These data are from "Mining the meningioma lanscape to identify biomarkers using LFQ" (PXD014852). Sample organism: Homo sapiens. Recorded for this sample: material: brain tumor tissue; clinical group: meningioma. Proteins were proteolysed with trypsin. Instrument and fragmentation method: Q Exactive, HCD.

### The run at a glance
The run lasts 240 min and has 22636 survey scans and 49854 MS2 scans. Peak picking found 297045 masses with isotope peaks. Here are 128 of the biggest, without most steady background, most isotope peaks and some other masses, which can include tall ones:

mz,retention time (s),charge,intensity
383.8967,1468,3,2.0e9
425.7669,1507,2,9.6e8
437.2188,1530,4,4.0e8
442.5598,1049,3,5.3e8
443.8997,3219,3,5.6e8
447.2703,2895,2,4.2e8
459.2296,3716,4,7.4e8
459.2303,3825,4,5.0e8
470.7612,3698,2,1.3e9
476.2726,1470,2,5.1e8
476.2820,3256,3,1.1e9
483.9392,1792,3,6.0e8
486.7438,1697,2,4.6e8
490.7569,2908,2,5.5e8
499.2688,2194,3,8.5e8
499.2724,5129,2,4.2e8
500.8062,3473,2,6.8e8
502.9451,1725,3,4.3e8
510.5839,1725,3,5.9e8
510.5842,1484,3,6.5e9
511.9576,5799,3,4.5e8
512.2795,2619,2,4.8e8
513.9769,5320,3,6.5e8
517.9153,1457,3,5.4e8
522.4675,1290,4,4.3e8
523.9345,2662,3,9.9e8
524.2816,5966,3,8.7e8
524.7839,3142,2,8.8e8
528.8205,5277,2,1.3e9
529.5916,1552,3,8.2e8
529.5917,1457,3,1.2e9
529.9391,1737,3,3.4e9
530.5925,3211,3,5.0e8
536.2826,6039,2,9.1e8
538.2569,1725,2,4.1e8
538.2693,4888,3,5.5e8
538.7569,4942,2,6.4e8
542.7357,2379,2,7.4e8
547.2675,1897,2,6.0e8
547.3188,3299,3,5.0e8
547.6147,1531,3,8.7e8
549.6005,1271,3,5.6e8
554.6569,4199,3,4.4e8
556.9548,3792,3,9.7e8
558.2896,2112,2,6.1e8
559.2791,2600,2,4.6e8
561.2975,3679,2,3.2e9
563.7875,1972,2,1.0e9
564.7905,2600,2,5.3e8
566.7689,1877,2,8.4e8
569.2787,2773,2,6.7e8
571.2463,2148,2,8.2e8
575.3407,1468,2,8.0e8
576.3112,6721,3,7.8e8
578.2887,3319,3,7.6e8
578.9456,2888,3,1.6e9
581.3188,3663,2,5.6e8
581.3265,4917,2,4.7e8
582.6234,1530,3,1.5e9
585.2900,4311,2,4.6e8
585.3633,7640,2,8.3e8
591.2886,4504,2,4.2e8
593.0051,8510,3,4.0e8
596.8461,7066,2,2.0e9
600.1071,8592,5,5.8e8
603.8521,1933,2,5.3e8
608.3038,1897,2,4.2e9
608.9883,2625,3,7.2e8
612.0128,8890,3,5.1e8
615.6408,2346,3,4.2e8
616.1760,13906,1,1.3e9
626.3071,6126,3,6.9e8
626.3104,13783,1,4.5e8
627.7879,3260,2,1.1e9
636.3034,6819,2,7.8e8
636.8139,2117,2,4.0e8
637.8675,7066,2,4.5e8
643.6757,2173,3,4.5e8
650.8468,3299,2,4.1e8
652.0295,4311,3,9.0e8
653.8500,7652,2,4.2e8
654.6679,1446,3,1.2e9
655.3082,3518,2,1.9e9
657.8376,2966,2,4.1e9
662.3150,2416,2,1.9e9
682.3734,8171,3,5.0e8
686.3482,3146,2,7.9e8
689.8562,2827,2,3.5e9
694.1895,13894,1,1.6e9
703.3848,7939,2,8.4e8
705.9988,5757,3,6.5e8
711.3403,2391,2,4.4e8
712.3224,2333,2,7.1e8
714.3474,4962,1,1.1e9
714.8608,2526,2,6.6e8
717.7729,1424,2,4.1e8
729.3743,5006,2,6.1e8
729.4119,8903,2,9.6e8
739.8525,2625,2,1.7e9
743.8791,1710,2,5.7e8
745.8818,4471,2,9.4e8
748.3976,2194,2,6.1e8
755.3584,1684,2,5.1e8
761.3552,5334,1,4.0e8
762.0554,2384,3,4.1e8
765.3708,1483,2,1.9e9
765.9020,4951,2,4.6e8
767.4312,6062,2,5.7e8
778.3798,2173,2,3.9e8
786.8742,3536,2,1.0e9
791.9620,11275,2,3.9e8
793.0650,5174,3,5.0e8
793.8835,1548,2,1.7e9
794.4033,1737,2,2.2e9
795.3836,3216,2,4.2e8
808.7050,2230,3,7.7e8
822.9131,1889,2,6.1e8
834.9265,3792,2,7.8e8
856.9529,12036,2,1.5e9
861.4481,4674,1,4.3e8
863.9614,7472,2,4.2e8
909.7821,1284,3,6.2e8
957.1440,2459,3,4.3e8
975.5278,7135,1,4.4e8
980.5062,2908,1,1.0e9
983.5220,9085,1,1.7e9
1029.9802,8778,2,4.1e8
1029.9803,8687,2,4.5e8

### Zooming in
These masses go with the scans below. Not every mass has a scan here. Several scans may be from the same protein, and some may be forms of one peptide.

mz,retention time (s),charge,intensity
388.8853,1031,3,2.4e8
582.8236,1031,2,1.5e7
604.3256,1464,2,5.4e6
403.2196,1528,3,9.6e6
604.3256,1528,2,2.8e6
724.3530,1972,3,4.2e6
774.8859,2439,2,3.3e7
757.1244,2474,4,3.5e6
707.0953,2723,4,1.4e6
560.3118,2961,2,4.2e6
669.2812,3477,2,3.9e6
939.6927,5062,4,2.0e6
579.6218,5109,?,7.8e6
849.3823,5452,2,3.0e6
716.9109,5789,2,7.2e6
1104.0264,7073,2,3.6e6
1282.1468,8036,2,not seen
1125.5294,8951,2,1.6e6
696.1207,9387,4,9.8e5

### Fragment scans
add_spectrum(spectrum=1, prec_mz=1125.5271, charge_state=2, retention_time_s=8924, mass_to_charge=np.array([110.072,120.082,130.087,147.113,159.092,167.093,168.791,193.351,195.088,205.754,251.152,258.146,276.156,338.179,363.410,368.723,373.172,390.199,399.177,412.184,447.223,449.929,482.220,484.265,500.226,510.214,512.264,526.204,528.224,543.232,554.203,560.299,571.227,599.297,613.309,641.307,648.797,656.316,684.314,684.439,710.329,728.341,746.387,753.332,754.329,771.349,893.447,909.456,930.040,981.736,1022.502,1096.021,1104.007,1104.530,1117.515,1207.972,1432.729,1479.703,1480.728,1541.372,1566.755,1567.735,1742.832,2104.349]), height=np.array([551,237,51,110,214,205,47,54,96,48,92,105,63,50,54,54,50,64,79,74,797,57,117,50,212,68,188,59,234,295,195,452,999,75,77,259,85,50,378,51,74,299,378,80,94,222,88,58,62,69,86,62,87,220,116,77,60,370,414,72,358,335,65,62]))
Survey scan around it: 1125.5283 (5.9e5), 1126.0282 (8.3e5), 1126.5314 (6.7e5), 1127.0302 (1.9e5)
Assignments: y1 +K at 147.11, y2 +E at 276.16, y3 +N at 390.20, y4 +G at 447.22, y5 +L at 560.30, y6 +W at 746.39, y7 +F at 893.45, y8 +E at 1022.50, y11^2 +GTT at 641.31, y13 +PT at 1479.70, y14 +S at 1566.76, b5 at 571.23, b6 +L at 684.31, b7 +S at 771.35, y1-NH3 at 130.09, y2-H2O at 258.15, y3-NH3 at 373.17, b7-H2O at 753.33, a5 at 543.23, a6 at 656.32, int GH-CO at 167.09, int GH at 195.09, int HL at 251.15, int GFGH at 399.18, immonium H at 110.07, immonium F at 120.08, immonium W at 159.09
Rank 1: [Carbamyl]-EGFGHLSPTGTTEFWLGNEK (prob. 80%)
Source protein: Fibrinogen gamma chain (FGG, P02679), if the peptide is right

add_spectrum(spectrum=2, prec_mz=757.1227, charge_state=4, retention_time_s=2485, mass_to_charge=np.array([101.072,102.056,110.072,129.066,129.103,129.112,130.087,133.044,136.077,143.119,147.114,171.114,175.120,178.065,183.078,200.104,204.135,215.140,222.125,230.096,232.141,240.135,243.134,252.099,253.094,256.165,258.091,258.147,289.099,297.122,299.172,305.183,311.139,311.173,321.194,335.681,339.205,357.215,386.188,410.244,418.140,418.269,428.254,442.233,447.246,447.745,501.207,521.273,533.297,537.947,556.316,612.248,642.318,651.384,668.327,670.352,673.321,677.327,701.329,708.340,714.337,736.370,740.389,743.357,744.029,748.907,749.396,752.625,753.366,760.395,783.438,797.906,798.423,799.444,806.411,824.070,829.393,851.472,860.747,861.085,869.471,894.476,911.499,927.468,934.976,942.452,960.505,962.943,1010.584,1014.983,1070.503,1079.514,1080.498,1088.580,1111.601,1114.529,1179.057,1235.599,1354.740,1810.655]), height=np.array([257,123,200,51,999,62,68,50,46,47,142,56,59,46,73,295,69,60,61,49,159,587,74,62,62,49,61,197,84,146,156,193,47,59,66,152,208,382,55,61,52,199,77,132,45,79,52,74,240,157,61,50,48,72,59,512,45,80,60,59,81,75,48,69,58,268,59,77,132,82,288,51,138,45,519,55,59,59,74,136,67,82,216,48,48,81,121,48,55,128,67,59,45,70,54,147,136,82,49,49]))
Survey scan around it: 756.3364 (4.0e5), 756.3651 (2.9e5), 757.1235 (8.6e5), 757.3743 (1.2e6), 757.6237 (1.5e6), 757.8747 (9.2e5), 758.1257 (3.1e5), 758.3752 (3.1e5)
Assignments: y1 +K at 147.11, y2 +G at 204.14, y3 +T at 305.18, y4 +I at 418.27, y5 +D at 533.30, y6 +H at 670.35, y6^2 at 335.68, y7 +I at 783.44, y8 +Q at 911.50, y9 +V at 1010.58, y10 +T at 1111.60, y12 +KD at 1354.74, y14^2 +PC[Carbamidomethyl] at 806.41, y14^3 at 537.95, y16^2 +QE at 934.98, y17^2 +C[Carbamidomethyl] at 1014.98, y19^2 +AQ at 1114.53, y19^3 at 743.36, y20^2 +E at 1179.06, y21^2 +L at 1235.60, y21^3 at 824.07, b2 +EK at 258.15, b3 +V at 357.22, b4 +A at 428.25, b5 +Q at 556.32, b8 +LEA at 869.47, y1-H2O at 129.10, y1-NH3 at 130.09, y8-NH3 at 894.48, y8-H2O^2 at 447.25, y8-NH3^2 at 447.75, y14-NH3^2 at 797.91, y18-NH3^2 at 1070.50, b2-H2O at 240.14, b3-H2O at 339.21, b4-H2O at 410.24, b6-H2O at 651.38, b8-H2O at 851.47, a1 at 102.06, p-H2O^4 at 752.63, int VA-CO at 143.12, int VA at 171.11, int AQ at 200.10, int IT at 215.14, int PC[Carbamidomethyl]-CO at 230.10, int LE at 243.13, int HD at 253.09, int PC[Carbamidomethyl] at 258.09, int QC[Carbamidomethyl] at 289.10, int VAQ at 299.17, int PC[Carbamidomethyl]K at 386.19, int C[Carbamidomethyl]QE at 418.14, int AQLE at 442.23, int PC[Carbamidomethyl]KDTV at 701.33, immonium Q at 101.07, immonium H at 110.07, immonium C(cam) at 133.04
Rank 1: EKVAQLEAQC[Carbamidomethyl]QEPC[Carbamidomethyl]KDTVQIHDITGK (prob. 99%)
Source protein: Fibrinogen gamma chain (FGG, P02679)

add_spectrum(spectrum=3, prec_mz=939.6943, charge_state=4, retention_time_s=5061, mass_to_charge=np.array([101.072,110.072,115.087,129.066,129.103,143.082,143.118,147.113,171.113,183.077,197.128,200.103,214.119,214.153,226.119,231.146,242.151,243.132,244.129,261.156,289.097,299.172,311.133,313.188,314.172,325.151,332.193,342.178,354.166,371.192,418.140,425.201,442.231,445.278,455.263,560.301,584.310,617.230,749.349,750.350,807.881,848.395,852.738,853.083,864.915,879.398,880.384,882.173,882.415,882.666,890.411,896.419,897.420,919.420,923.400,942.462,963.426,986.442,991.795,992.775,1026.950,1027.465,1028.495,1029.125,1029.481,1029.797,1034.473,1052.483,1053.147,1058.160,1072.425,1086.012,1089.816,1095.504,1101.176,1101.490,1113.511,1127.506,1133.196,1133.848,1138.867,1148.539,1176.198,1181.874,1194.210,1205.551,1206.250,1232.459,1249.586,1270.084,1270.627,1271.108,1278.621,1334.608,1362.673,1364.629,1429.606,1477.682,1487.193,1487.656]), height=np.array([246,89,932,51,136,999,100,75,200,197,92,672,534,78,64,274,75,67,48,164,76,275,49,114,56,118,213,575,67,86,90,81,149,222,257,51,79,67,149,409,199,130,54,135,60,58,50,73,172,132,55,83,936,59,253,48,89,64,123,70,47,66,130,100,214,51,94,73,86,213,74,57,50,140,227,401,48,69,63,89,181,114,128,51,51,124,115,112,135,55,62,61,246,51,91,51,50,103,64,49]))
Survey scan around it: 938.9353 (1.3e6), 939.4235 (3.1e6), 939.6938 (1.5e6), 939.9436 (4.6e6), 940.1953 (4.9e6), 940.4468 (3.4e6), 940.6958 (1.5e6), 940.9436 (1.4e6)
Assignments: y1 +K at 147.11, y2 +N at 261.16, y3 +A at 332.19, y4 +I at 445.28, y5 +D at 560.30, y7 +C[Carbamidomethyl]Q at 848.40, y8 +D at 963.43, y10 +GK at 1148.54, y11 +T at 1249.59, y12 +I at 1362.67, y13 +D at 1477.68, y14^2 +H at 807.88, y19^2 at 1086.01, y22^2 +PC[Carbamidomethyl]K at 1278.62, y22^3 at 852.74, y25^2 +C[Carbamidomethyl]QE at 1487.19, y25^3 at 991.80, y26^3 +Q at 1034.47, y27^3 +A at 1058.16, y28^3 +E at 1101.18, y29^3 +L at 1138.87, b1 +[Carbamyl]-V at 143.08, b2 +A at 214.12, b3 +Q at 342.18, b4 +L at 455.26, b5 +E at 584.31, y1-H2O at 129.10, y2-NH3 at 244.13, y23-NH3^2 at 1334.61, b3-NH3 at 325.15, a1 at 115.09, int AQ at 200.10, int QL at 242.15, int LE at 243.13, int QC[Carbamidomethyl] at 289.10, int IAN at 299.17, int AQL at 313.19, int LEA at 314.17, int QLE at 371.19, int C[Carbamidomethyl]QE at 418.14, int AQLE at 442.23, immonium Q at 101.07, immonium H at 110.07
Rank 1: [Carbamyl]-VAQLEAQC[Carbamidomethyl]QEPC[Carbamidomethyl]KDTVQIHDITGKDC[Carbamidomethyl]QDIANK (prob. 85%)
Source protein: Fibrinogen gamma chain (FGG, P02679)

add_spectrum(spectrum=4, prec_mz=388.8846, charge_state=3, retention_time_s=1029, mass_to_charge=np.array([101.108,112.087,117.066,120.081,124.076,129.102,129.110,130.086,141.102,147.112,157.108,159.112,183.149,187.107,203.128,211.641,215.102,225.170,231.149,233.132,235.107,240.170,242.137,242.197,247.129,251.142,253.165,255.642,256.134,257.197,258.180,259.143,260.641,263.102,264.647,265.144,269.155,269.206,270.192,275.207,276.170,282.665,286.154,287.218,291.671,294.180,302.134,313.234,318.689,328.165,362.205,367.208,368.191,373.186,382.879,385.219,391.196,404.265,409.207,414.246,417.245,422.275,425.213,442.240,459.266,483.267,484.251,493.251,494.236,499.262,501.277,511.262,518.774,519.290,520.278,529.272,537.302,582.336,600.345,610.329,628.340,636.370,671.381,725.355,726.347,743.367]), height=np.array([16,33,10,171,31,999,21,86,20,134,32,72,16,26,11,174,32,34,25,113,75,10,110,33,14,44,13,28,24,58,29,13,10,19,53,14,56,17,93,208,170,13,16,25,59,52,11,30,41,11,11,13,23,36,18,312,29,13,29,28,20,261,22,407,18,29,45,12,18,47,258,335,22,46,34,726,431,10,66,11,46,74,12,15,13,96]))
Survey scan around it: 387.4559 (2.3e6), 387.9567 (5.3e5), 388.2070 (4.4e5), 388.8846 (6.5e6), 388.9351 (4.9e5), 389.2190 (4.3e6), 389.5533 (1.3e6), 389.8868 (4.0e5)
Assignments: y1 +K at 147.11, y2 +K at 275.21, y3 +F at 422.28, y3^2 at 211.64, y4 +D at 537.30, y4^2 at 269.16, y5 +V at 636.37, y5^2 at 318.69, y6^2 +S at 362.21, b2 +RL at 270.19, b3 +D at 385.22, b4 +G at 442.24, b5 +S at 529.27, b6 +V at 628.34, b7 +D at 743.37, y1-H2O at 129.10, y1-NH3 at 130.09, y2-H2O at 257.20, y2-NH3 at 258.18, y3-H2O at 404.27, y3-NH3^2 at 203.13, y4-H2O at 519.29, y4-NH3 at 520.28, y4-NH3^2 at 260.64, b2-NH3 at 253.17, b3-H2O at 367.21, b3-NH3 at 368.19, b4-NH3 at 425.21, b5-H2O at 511.26, b5-H2O^2 at 256.13, b6-H2O at 610.33, b7-H2O at 725.36, b7-NH3 at 726.35, a2 at 242.20, a4 at 414.25, a5 at 501.28, a6 at 600.35, p-H2O^3 at 382.88, int SV-CO at 159.11, int SV at 187.11, int VD at 215.10, int DF-CO at 235.11, int DF at 263.10, int FK at 276.17, int SVD at 302.13, int DFK at 391.20, immonium K at 101.11, immonium R-NH3 at 112.09, immonium F at 120.08
Rank 1: RLDGSVDFKK (prob. 99%)
Source protein: Fibrinogen gamma chain (FGG, P02679)

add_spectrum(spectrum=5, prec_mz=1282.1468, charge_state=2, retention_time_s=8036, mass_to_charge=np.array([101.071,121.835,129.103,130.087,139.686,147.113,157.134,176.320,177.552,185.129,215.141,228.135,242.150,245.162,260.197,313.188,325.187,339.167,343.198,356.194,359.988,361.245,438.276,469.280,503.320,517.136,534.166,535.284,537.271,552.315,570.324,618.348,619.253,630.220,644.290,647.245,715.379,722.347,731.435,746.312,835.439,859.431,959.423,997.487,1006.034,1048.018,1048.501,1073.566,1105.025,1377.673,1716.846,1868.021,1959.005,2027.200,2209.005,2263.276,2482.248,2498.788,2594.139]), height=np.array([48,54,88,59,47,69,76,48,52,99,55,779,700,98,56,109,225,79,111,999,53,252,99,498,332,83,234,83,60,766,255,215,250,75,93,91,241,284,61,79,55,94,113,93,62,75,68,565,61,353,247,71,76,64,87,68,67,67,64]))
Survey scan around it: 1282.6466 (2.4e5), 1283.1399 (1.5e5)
Assignments: y1 +K at 147.11, y2 +L at 260.20, y3 +T at 361.25, y5 +AA at 503.32, y6 +D at 618.35, y7 +I at 731.44, y10 +PNM at 1073.57, y16 at 1716.85, y18^2 +YN at 997.49, y19^2 +T at 1048.02, b2 +[Carbamyl]-AI at 228.14, b3 +Q at 356.19, b4 +L at 469.28, b5 +T at 570.32, y1-H2O at 129.10, y1-NH3 at 130.09, b3-NH3 at 339.17, b5-H2O at 552.32, b6-H2O at 715.38, int LT at 215.14, int IQ at 242.15, int SKP at 313.19, int QLT-H2O at 325.19, int QLT at 343.20, int PDESSK at 644.29, immonium Q at 101.07
Rank 1: [Carbamyl]-AIQLTYNPDESSKPNMIDAATLK (prob. 90%)
Source protein: Fibrinogen gamma chain (FGG, P02679)

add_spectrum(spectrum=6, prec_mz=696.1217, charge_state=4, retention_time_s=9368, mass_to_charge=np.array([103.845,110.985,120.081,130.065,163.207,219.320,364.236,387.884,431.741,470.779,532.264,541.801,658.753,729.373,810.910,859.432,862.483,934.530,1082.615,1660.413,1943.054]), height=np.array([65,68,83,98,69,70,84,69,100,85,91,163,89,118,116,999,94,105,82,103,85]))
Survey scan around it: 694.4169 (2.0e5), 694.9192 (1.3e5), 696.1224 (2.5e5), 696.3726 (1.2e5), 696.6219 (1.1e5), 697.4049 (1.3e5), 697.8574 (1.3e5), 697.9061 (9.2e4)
Assignments: y4 at 532.26, y12^2 at 729.37, y13^2 +Y at 810.91, y14^2 +P at 859.43, b3 +IHL at 364.24, b8-H2O at 862.48, b8-H2O^2 at 431.74
Rank 1: IHLISTQSAIPYALRVELEDWNGR (prob. 60%)
Source protein: Fibrinogen gamma chain (FGG, P02679), if the peptide is right

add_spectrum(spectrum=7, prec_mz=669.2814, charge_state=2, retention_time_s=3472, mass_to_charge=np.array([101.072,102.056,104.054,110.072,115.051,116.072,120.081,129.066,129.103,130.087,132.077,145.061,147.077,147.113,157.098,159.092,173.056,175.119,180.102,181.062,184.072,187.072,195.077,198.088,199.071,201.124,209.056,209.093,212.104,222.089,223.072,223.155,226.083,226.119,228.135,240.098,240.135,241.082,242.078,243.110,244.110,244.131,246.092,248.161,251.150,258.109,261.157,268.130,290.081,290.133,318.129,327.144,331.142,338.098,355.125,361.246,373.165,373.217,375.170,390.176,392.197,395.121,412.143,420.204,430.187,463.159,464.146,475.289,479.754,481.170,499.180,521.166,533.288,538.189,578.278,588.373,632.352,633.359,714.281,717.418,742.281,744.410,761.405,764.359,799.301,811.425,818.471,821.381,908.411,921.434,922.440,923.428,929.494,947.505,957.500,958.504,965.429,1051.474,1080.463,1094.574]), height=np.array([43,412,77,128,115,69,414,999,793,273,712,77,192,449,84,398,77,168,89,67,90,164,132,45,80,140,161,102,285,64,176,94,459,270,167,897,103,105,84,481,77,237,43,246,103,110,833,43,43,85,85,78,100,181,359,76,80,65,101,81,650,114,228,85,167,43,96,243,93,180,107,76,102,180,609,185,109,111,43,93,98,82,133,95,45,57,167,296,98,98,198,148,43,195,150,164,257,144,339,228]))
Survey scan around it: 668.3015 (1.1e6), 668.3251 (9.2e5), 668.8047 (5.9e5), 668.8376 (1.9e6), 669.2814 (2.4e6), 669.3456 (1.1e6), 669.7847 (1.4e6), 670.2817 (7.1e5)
Assignments: y1 +K at 147.11, y2 +N at 261.16, y3 +M at 392.20, y4 +W at 578.28, y5 +W at 764.36, y6 +G at 821.38, y7 +S at 908.41, y8 +G at 965.43, y9 +D at 1080.46, b2 +EQ at 258.11, y1-H2O at 129.10, y1-NH3 at 130.09, y2-NH3 at 244.13, y3-NH3 at 375.17, b2-H2O at 240.10, b2-NH3 at 241.08, b3-H2O at 355.13, b4-H2O at 412.14, b5-H2O at 499.18, b7-H2O at 742.28, a1 at 102.06, int SGW at 331.14, int GWW at 430.19, immonium Q at 101.07, immonium M at 104.05, immonium W at 159.09
Rank 1: EQDGSGWWMNK (prob. 99%)
Source protein: Fibrinogen gamma chain (FGG, P02679)

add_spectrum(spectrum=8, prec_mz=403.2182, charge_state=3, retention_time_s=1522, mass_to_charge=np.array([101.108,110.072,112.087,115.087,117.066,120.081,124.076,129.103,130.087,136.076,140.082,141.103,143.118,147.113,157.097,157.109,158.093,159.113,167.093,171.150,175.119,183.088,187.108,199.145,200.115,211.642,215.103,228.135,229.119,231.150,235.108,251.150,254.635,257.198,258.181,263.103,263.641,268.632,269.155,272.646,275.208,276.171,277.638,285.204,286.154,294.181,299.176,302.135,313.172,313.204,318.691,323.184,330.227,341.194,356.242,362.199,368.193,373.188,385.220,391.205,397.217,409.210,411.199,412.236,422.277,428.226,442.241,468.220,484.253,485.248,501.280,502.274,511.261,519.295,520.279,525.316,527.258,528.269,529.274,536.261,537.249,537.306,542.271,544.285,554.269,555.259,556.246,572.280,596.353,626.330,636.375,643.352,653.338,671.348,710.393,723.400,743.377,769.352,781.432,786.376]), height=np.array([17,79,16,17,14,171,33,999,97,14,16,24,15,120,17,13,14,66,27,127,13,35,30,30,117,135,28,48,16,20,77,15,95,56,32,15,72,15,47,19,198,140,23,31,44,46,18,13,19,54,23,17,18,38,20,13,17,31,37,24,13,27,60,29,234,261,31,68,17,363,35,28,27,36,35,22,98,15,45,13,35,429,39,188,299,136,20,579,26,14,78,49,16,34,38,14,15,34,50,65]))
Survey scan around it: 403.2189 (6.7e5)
Against scan 4, the neutral mass is about 43.00 Da heavier. Shared peaks include that scan's y1, y2, y3, y3^2, y4, y4^2, y5 and y5^2. Moved by the same mass: scan 4's b3 to 428.23, b4 to 485.25, b5 to 572.28, b6 to 671.35, b7 to 786.38.
Assignments: y1 +K at 147.11, y2 +K at 275.21, y3 +F at 422.28, y3^2 at 211.64, y4 +D at 537.31, y4^2 at 269.16, y5 +V at 636.38, y5^2 at 318.69, y6 +S at 723.40, b1 +[Carbamyl]-R at 200.12, b3 +LD at 428.23, b4 +G at 485.25, b5 +S at 572.28, b6 +V at 671.35, b7 +D at 786.38, y1-H2O at 129.10, y1-NH3 at 130.09, y2-H2O at 257.20, y2-NH3 at 258.18, y4-H2O at 519.30, y4-NH3 at 520.28, b3-NH3 at 411.20, b4-NH3 at 468.22, b5-H2O at 554.27, b5-H2O^2 at 277.64, b6-H2O at 653.34, b7-NH3 at 769.35, a2 at 285.20, a5 at 544.29, a6 at 643.35, p-H2O^3 at 397.22, int SV-CO at 159.11, int SV at 187.11, int VD at 215.10, int LD at 229.12, int DF-CO at 235.11, int DF at 263.10, int FK at 276.17, int SVD at 302.14, immonium K at 101.11, immonium R-NH3 at 112.09, immonium F at 120.08
Rank 1: [Carbamyl]-RLDGSVDFKK (prob. 90%)
Source protein: Fibrinogen gamma chain (FGG, P02679)

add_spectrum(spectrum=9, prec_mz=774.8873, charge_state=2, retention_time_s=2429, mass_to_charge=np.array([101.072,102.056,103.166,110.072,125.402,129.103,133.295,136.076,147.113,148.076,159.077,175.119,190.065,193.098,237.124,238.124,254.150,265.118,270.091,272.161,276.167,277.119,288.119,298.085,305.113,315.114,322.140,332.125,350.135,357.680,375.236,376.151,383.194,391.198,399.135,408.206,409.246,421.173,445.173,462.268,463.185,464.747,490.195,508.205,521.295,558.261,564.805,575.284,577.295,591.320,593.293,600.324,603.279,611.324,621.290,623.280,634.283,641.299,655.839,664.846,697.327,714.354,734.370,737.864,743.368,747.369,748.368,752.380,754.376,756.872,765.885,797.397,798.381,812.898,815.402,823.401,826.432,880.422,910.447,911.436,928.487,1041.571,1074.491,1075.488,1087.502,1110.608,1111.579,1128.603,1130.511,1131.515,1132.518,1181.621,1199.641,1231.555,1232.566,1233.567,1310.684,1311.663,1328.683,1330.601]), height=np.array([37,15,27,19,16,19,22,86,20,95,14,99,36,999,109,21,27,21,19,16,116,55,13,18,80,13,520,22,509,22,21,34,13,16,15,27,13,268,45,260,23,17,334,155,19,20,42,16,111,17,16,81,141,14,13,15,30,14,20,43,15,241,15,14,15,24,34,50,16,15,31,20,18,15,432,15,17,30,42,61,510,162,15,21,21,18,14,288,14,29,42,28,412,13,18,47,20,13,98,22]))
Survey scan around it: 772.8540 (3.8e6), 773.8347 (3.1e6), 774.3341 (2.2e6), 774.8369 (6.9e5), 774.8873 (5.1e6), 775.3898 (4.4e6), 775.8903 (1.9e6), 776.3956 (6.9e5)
Assignments: y1 +R at 175.12, y3 +SI at 375.24, y4 +S at 462.27, y5 +D at 577.30, y6 +H at 714.35, y6^2 at 357.68, y7 +T at 815.40, y7^2 at 408.21, y8 +L at 928.49, y8^2 at 464.75, y9 +I at 1041.57, y10 +S at 1128.60, y10^2 at 564.81, y11 +A at 1199.64, y11^2 at 600.32, y12 +E at 1328.68, y12^2 at 664.85, b2 +[Carbamidomethyl]-YE at 350.14, b3 +A at 421.17, b4 +S at 508.21, b5 +I at 621.29, b6 +L at 734.37, b9 +THD at 1087.50, y6-NH3 at 697.33, y7-H2O at 797.40, y7-NH3 at 798.38, y10-NH3 at 1111.58, y11-H2O at 1181.62, y11-H2O^2 at 591.32, y12-H2O at 1310.68, y12-NH3 at 1311.66, y12-H2O^2 at 655.84, b2-H2O at 332.13, b4-H2O at 490.20, b5-H2O at 603.28, a1 at 193.10, a2 at 322.14, a5 at 593.29, p-H2O^2 at 765.89, int AS at 159.08, int ASI-H2O at 254.15, int ASI at 272.16, int EAS at 288.12, immonium E at 102.06, immonium H at 110.07, immonium Y at 136.08
Rank 1: [Carbamidomethyl]-YEASILTHDSSIR (prob. 85%)
Source protein: Fibrinogen gamma chain (FGG, P02679)

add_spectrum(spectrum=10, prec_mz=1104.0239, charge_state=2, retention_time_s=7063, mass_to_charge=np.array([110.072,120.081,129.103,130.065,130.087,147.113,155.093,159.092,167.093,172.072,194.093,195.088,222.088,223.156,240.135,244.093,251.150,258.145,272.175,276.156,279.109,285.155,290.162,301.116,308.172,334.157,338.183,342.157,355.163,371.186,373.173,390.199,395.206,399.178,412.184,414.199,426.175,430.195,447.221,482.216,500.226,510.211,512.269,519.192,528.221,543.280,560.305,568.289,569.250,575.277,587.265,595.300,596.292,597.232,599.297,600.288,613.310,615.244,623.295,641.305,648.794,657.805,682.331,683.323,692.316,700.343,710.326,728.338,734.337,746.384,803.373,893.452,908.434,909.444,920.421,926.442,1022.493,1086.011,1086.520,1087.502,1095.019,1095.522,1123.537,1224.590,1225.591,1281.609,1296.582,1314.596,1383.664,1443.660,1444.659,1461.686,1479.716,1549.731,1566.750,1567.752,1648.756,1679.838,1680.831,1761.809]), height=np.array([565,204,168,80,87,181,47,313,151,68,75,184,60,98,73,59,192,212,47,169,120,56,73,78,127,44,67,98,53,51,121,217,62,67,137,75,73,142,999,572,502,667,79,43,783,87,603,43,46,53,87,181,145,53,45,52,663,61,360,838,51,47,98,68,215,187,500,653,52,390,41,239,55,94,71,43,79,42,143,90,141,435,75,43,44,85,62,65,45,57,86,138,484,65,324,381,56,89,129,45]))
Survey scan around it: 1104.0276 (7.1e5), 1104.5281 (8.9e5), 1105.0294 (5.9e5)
Assignments: y1 +K at 147.11, y2 +E at 276.16, y3 +N at 390.20, y4 +G at 447.22, y5 +L at 560.31, y6 +W at 746.38, y7 +F at 893.45, y8 +E at 1022.49, y9 +T at 1123.54, y10 +T at 1224.59, y11 +G at 1281.61, y13 +PT at 1479.72, y14 +S at 1566.75, y15 +L at 1679.84, b5 at 528.22, b6 +L at 641.31, b7 +S at 728.34, b9 +PT at 926.44, b13 at 1314.60, b13^2 at 657.81, y1-H2O at 129.10, y1-NH3 at 130.09, y2-H2O at 258.15, y3-NH3 at 373.17, y4-NH3 at 430.20, y5-NH3 at 543.28, y12-NH3^2 at 683.32, y14-NH3 at 1549.73, b5-H2O at 510.21, b6-H2O at 623.30, b7-H2O at 710.33, b9-H2O at 908.43, b13-H2O at 1296.58, b13-H2O^2 at 648.79, b14-H2O at 1443.66, a5 at 500.23, a6 at 613.31, a7 at 700.34, p-H2O^2 at 1095.02, p-NH3^2 at 1095.52, int GH-CO at 167.09, int GN at 172.07, int GH at 195.09, int HL-CO at 223.16, int NE at 244.09, int HL at 251.15, int LGN at 285.16, int GNE at 301.12, int GHL at 308.17, int FW at 334.16, int HLS at 338.18, int FGH at 342.16, int GHLS at 395.21, int GFGH at 399.18, int LGNE at 414.20, int PTGTTE at 587.27, immonium H at 110.07, immonium F at 120.08, immonium W at 159.09, y10 iso1 at 1225.59, b14-H2O iso1 at 1444.66, y14 iso1 at 1567.75, y15 iso1 at 1680.83
Rank 1: EGFGHLSPTGTTEFWLGNEK (prob. 99%)
Source protein: Fibrinogen gamma chain (FGG, P02679)

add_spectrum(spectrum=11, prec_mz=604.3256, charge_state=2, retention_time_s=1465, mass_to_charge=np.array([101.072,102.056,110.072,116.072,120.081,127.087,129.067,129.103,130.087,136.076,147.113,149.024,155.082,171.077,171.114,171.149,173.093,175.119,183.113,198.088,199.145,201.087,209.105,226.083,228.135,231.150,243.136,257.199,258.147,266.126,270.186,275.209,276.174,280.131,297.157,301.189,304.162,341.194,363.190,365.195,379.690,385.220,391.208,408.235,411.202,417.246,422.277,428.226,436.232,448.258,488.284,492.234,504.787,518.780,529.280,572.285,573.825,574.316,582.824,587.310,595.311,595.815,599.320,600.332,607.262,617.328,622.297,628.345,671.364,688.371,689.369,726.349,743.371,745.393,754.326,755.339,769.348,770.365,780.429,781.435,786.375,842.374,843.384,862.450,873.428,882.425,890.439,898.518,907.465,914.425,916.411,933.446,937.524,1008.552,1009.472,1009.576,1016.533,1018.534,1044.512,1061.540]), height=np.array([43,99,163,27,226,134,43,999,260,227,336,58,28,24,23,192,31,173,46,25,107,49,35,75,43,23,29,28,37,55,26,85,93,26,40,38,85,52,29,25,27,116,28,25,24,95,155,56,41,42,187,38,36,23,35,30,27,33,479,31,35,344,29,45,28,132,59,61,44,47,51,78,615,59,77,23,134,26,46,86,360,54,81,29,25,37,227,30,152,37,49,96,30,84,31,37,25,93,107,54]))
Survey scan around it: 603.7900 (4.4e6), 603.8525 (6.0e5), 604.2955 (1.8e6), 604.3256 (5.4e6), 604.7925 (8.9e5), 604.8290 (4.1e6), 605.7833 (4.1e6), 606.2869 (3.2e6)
The same neutral mass as scan 8, in a different charge state. Shared peaks include scan 8's b3, b5, b7, y1, y2 and y3.
Assignments: y1 +K at 147.11, y2 +K at 275.21, y3 +F at 422.28, y7 at 780.43, b3 +[Carbamyl]-RLD at 428.23, b5 +GS at 572.29, b7 +VD at 786.38, b8 +F at 933.45, b9 +K at 1061.54, y1-H2O at 129.10, y1-NH3 at 130.09, y2-H2O at 257.20, b3-NH3 at 411.20, b7-NH3 at 769.35, b8-NH3 at 916.41, b9-NH3 at 1044.51, p-NH3^2 at 595.82, immonium F at 120.08
Rank 1: [Carbamyl]-RLDGSVDFKK (prob. 85%)
Source protein: Fibrinogen gamma chain (FGG, P02679)

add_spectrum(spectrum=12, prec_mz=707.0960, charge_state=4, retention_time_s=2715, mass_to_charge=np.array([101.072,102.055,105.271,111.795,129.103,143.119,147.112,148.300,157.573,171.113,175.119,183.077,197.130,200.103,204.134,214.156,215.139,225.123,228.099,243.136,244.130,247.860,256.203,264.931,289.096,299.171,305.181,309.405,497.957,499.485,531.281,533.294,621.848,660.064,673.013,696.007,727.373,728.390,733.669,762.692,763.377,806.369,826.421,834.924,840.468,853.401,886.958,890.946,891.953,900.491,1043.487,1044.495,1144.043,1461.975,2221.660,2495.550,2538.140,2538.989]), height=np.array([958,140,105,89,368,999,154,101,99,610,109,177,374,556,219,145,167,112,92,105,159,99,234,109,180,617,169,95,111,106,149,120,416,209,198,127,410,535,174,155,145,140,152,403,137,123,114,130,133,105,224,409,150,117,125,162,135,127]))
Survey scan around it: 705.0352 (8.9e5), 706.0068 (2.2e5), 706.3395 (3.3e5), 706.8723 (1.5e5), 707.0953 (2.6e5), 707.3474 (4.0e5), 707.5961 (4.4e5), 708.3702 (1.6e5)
Assignments: y1 +K at 147.11, y2 +G at 204.13, y3 +T at 305.18, y5 +DI at 533.29, y6 +H[Carbamidomethyl] at 727.37, y14^2 at 834.92, y17^2 +C[Carbamidomethyl]QE at 1043.49, b2 +VA at 171.11, b3 +Q at 299.17, y1-H2O at 129.10, a2 at 143.12, immonium Q at 101.07, immonium E at 102.06
Rank 1: VAQLEAQC[Carbamidomethyl]QEPC[Carbamidomethyl]KDTVQIH[Carbamidomethyl]DITGK (prob. 40%)
Source protein: Fibrinogen gamma chain (FGG, P02679), if the peptide is right

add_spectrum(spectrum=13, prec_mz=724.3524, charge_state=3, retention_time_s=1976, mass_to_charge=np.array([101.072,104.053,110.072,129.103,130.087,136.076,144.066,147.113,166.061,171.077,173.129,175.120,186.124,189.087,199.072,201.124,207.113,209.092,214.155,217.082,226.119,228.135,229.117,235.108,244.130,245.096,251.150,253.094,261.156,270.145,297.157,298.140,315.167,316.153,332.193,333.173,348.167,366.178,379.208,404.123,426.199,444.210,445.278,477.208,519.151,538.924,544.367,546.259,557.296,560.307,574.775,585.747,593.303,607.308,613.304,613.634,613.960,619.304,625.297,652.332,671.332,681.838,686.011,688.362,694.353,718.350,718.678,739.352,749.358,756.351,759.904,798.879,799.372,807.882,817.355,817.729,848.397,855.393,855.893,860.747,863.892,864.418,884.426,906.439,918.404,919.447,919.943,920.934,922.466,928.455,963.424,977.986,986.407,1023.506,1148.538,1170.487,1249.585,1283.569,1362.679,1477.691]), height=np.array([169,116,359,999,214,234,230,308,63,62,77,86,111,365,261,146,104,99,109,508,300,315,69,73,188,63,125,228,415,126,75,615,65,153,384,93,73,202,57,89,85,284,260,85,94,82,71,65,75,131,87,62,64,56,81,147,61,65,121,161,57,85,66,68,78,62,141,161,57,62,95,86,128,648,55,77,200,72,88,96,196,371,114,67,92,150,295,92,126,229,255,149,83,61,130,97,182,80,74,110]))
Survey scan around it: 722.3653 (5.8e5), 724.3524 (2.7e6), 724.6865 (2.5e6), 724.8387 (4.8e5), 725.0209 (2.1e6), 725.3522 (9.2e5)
Against scan 3, the neutral mass is about 1584.71 Da lighter. The peaks in common include that scan's y5, y7, y8, y10, y11, y12, y13 and y14^2.
Assignments: y1 +K at 147.11, y2 +N at 261.16, y3 +A at 332.19, y4 +I at 445.28, y5 +D at 560.31, y6 +Q at 688.36, y7 +C[Carbamidomethyl] at 848.40, y8 +D at 963.42, y9^2 +K at 546.26, y10 +G at 1148.54, y10^2 at 574.78, y11 +T at 1249.59, y11^2 at 625.30, y12 +I at 1362.68, y12^2 at 681.84, y13 +D at 1477.69, y13^2 at 739.35, y14^2 +H at 807.88, y15^2 +I at 864.42, y16^2 +Q at 928.46, y16^3 at 619.30, y17^2 +V at 977.99, y17^3 at 652.33, y18^3 +T at 686.01, b2 +DT at 217.08, b3 +V at 316.15, b4 +Q at 444.21, b5 +I at 557.30, b6 +H at 694.35, b8 +DI at 922.47, b9 +T at 1023.51, b15^2 at 863.89, y1-H2O at 129.10, y1-NH3 at 130.09, y2-NH3 at 244.13, y3-NH3 at 315.17, y6-NH3 at 671.33, y14-H2O^2 at 798.88, y14-NH3^2 at 799.37, y16-H2O^2 at 919.45, y16-NH3^2 at 919.94, b2-H2O at 199.07, b3-H2O at 298.14, b4-H2O at 426.20, a2 at 189.09, p-H2O^3 at 718.35, p-NH3^3 at 718.68, int TV-CO at 173.13, int GK at 186.12, int TV at 201.12, int VQ at 228.14, int DI at 229.12, int IH at 251.15, int HD at 253.09, int IHD at 366.18, int QIH at 379.21, int DC[Carbamidomethyl]Q at 404.12, int DC[Carbamidomethyl]QD at 519.15, immonium Q at 101.07, immonium H at 110.07
Rank 1: DTVQIHDITGKDC[Carbamidomethyl]QDIANK (prob. 99%)
Source protein: Fibrinogen gamma chain (FGG, P02679)

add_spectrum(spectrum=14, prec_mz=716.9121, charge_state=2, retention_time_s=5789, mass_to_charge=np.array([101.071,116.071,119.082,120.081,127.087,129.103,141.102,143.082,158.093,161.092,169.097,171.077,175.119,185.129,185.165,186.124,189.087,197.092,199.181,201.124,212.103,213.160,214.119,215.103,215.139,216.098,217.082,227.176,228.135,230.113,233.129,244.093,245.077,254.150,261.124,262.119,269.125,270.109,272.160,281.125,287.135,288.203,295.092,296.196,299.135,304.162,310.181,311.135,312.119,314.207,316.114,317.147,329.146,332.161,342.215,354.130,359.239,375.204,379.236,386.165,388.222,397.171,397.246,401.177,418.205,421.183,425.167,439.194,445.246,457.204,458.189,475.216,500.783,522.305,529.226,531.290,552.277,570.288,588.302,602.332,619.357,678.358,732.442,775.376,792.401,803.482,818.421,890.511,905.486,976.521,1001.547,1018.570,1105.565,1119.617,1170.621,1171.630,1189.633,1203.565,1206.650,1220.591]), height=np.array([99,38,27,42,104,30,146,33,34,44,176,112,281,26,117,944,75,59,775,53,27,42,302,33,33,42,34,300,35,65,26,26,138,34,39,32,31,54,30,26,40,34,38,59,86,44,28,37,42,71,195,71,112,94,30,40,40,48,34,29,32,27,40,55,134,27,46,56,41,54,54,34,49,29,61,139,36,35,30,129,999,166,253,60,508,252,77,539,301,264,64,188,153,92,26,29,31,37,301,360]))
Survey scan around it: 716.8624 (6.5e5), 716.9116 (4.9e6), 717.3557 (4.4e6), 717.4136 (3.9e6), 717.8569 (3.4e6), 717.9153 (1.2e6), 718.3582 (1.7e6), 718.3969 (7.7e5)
Assignments: y1 +R at 175.12, y2 +L at 288.20, y3 +A at 359.24, y4 +Y at 522.31, y5 +P at 619.36, y6 +I at 732.44, y7 +A at 803.48, y8 +S at 890.51, y9 +Q at 1018.57, y10 +T at 1119.62, y11 +S at 1206.65, b2 +LI at 227.18, b3 +S at 314.21, y1-NH3 at 158.09, y3-NH3 at 342.22, y5-NH3 at 602.33, y9-NH3 at 1001.55, y9-H2O^2 at 500.78, y11-NH3 at 1189.63, b3-H2O at 296.20, b4-H2O at 397.25, a2 at 199.18, int SAI-H2O at 254.15, int QSA-H2O at 269.13, int SAI at 272.16, int QSA at 287.14, int STQ-H2O at 299.14, int STQ at 317.15, int PYA at 332.16, int AIPY at 445.25, immonium Q at 101.07
Rank 1: LISTQSAIPYALR (prob. 99%)
Source protein: Fibrinogen gamma chain (FGG, P02679)

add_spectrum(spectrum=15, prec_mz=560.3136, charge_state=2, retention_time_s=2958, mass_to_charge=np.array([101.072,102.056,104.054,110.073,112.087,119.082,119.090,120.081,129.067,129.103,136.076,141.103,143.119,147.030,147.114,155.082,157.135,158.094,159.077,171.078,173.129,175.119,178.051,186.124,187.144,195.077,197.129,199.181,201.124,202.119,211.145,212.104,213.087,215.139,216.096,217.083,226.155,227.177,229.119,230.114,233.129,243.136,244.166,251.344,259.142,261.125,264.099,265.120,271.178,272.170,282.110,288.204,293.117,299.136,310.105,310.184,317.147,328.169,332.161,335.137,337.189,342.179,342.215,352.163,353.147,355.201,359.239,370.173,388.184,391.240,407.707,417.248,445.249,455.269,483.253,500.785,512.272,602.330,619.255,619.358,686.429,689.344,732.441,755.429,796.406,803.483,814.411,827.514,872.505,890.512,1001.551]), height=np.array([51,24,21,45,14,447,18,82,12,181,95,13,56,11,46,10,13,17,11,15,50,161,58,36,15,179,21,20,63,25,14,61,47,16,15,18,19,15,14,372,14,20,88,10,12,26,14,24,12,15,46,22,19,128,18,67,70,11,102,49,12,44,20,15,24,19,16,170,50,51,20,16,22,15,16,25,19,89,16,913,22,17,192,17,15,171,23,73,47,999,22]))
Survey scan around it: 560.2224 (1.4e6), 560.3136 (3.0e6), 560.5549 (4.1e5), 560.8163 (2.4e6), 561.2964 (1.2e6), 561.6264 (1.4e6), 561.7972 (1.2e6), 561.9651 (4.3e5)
Compared with scan 14, this peptide measures about 313.20 Da lighter. Recurring here: scan 14's y1, y2, y3, y5, y6, y7 and y8.
Assignments: y1 +R at 175.12, y2 +L at 288.20, y3 +A at 359.24, y5 +PY at 619.36, y5^2 at 310.18, y6 +I at 732.44, y7 +A at 803.48, y8 +S at 890.51, b2 +TQ at 230.11, b3 +S at 317.15, b4 +A at 388.18, y1-NH3 at 158.09, y2-NH3 at 271.18, y3-NH3 at 342.22, y5-NH3 at 602.33, y8-H2O at 872.51, y9-NH3 at 1001.55, y9-H2O^2 at 500.79, b2-H2O at 212.10, b2-NH3 at 213.09, b3-H2O at 299.14, b4-H2O at 370.17, b5-H2O at 483.25, b8-H2O at 814.41, a2 at 202.12, int SA at 159.08, int IP at 211.15, int QS at 216.10, int PY-CO at 233.13, int PY at 261.13, int PYA at 332.16, int AIPY at 445.25, immonium Q at 101.07, immonium R-NH3 at 112.09, immonium Y at 136.08
Rank 1: TQSAIPYALR (prob. 99%)
Source protein: Fibrinogen gamma chain (FGG, P02679)

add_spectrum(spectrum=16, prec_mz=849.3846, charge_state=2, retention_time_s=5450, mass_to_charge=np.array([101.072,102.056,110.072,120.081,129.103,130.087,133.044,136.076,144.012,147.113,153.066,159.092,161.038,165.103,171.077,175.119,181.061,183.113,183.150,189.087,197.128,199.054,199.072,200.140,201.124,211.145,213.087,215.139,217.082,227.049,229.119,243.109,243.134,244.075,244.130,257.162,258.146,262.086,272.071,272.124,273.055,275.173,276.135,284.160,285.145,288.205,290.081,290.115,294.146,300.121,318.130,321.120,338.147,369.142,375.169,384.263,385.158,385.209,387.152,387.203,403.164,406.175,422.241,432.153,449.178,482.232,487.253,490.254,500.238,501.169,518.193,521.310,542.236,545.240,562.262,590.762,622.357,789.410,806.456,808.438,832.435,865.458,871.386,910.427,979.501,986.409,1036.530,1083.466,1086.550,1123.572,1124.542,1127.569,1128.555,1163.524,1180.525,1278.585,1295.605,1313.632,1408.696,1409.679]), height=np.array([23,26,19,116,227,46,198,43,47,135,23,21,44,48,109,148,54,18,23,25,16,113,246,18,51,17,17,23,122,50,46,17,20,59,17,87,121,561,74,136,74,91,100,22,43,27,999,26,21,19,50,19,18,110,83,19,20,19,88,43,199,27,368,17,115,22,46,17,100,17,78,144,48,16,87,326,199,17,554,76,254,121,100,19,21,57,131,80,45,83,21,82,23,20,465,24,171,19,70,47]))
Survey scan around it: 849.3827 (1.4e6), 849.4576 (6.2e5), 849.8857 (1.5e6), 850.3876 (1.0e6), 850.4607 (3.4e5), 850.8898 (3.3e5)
Assignments: y1 +K at 147.11, y2 +Q at 275.17, y3 +F at 422.24, y4 +V at 521.31, y5 +T at 622.36, y6 +W at 808.44, y7 +G at 865.46, y8 +N at 979.50, y8^2 at 490.25, y9 +G at 1036.53, y12 +DGS at 1295.61, y13 +I at 1408.70, b2 +C[Carbamidomethyl]E at 290.08, b3 +I at 403.16, b4 +D at 518.19, y1-H2O at 129.10, y1-NH3 at 130.09, y2-H2O at 257.16, y2-NH3 at 258.15, y12-NH3 at 1278.59, b2-H2O at 272.07, b3-H2O at 385.16, a1 at 133.04, a2 at 262.09, a3 at 375.17, int TV-H2O at 183.11, int TV at 201.12, int EI-CO at 215.14, int ID at 229.12, int EI at 243.13, int FQ at 276.14, int WTV at 387.20, immonium Q at 101.07, immonium E at 102.06, immonium F at 120.08, immonium W at 159.09
Rank 1: C[Carbamidomethyl]EIDGSGNGWTVFQK (prob. 99%)
Source protein: Fibrinogen gamma chain (FGG, P02679)

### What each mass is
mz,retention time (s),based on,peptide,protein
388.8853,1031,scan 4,RLDGSVDFKK,FGG
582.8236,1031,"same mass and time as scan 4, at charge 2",RLDGSVDFKK,FGG
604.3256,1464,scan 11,[Carbamyl]-RLDGSVDFKK,FGG
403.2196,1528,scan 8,[Carbamyl]-RLDGSVDFKK,FGG
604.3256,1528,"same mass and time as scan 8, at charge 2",[Carbamyl]-RLDGSVDFKK,FGG
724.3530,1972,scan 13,DTVQIHDITGKDC[Carbamidomethyl]QDIANK,FGG
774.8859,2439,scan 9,[Carbamidomethyl]-YEASILTHDSSIR,FGG
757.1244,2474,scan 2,EKVAQLEAQC[Carbamidomethyl]QEPC[Carbamidomethyl]KDTVQIHDITGK,FGG
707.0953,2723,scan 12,VAQLEAQC[Carbamidomethyl]QEPC[Carbamidomethyl]KDTVQIH[Carbamidomethyl]DITGK (only a guess),"FGG, if the peptide is right"
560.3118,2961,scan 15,TQSAIPYALR,FGG
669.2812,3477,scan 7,EQDGSGWWMNK,FGG
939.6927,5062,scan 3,[Carbamyl]-VAQLEAQC[Carbamidomethyl]QEPC[Carbamidomethyl]KDTVQIHDITGKDC[Carbamidomethyl]QDIANK,FGG
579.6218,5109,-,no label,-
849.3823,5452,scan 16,C[Carbamidomethyl]EIDGSGNGWTVFQK,FGG
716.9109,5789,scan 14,LISTQSAIPYALR,FGG
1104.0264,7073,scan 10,EGFGHLSPTGTTEFWLGNEK,FGG
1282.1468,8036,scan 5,[Carbamyl]-AIQLTYNPDESSKPNMIDAATLK,FGG
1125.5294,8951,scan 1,[Carbamyl]-EGFGHLSPTGTTEFWLGNEK (uncertain),"FGG, if the peptide is right"
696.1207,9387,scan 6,IHLISTQSAIPYALRVELEDWNGR (uncertain),"FGG, if the peptide is right"

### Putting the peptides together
- Scans 2, 3, 4, 5, 7, 8, 9, 10, 11, 13, 14, 15 and 16: 11 peptides of Fibrinogen gamma chain (FGG, P02679). These scans cover residues 89-111, 122-134, 152-185, 208-232, 239-258, 261-273 and 354-364 of its 453 residues. Scans 1, 6 and 12 may belong here too.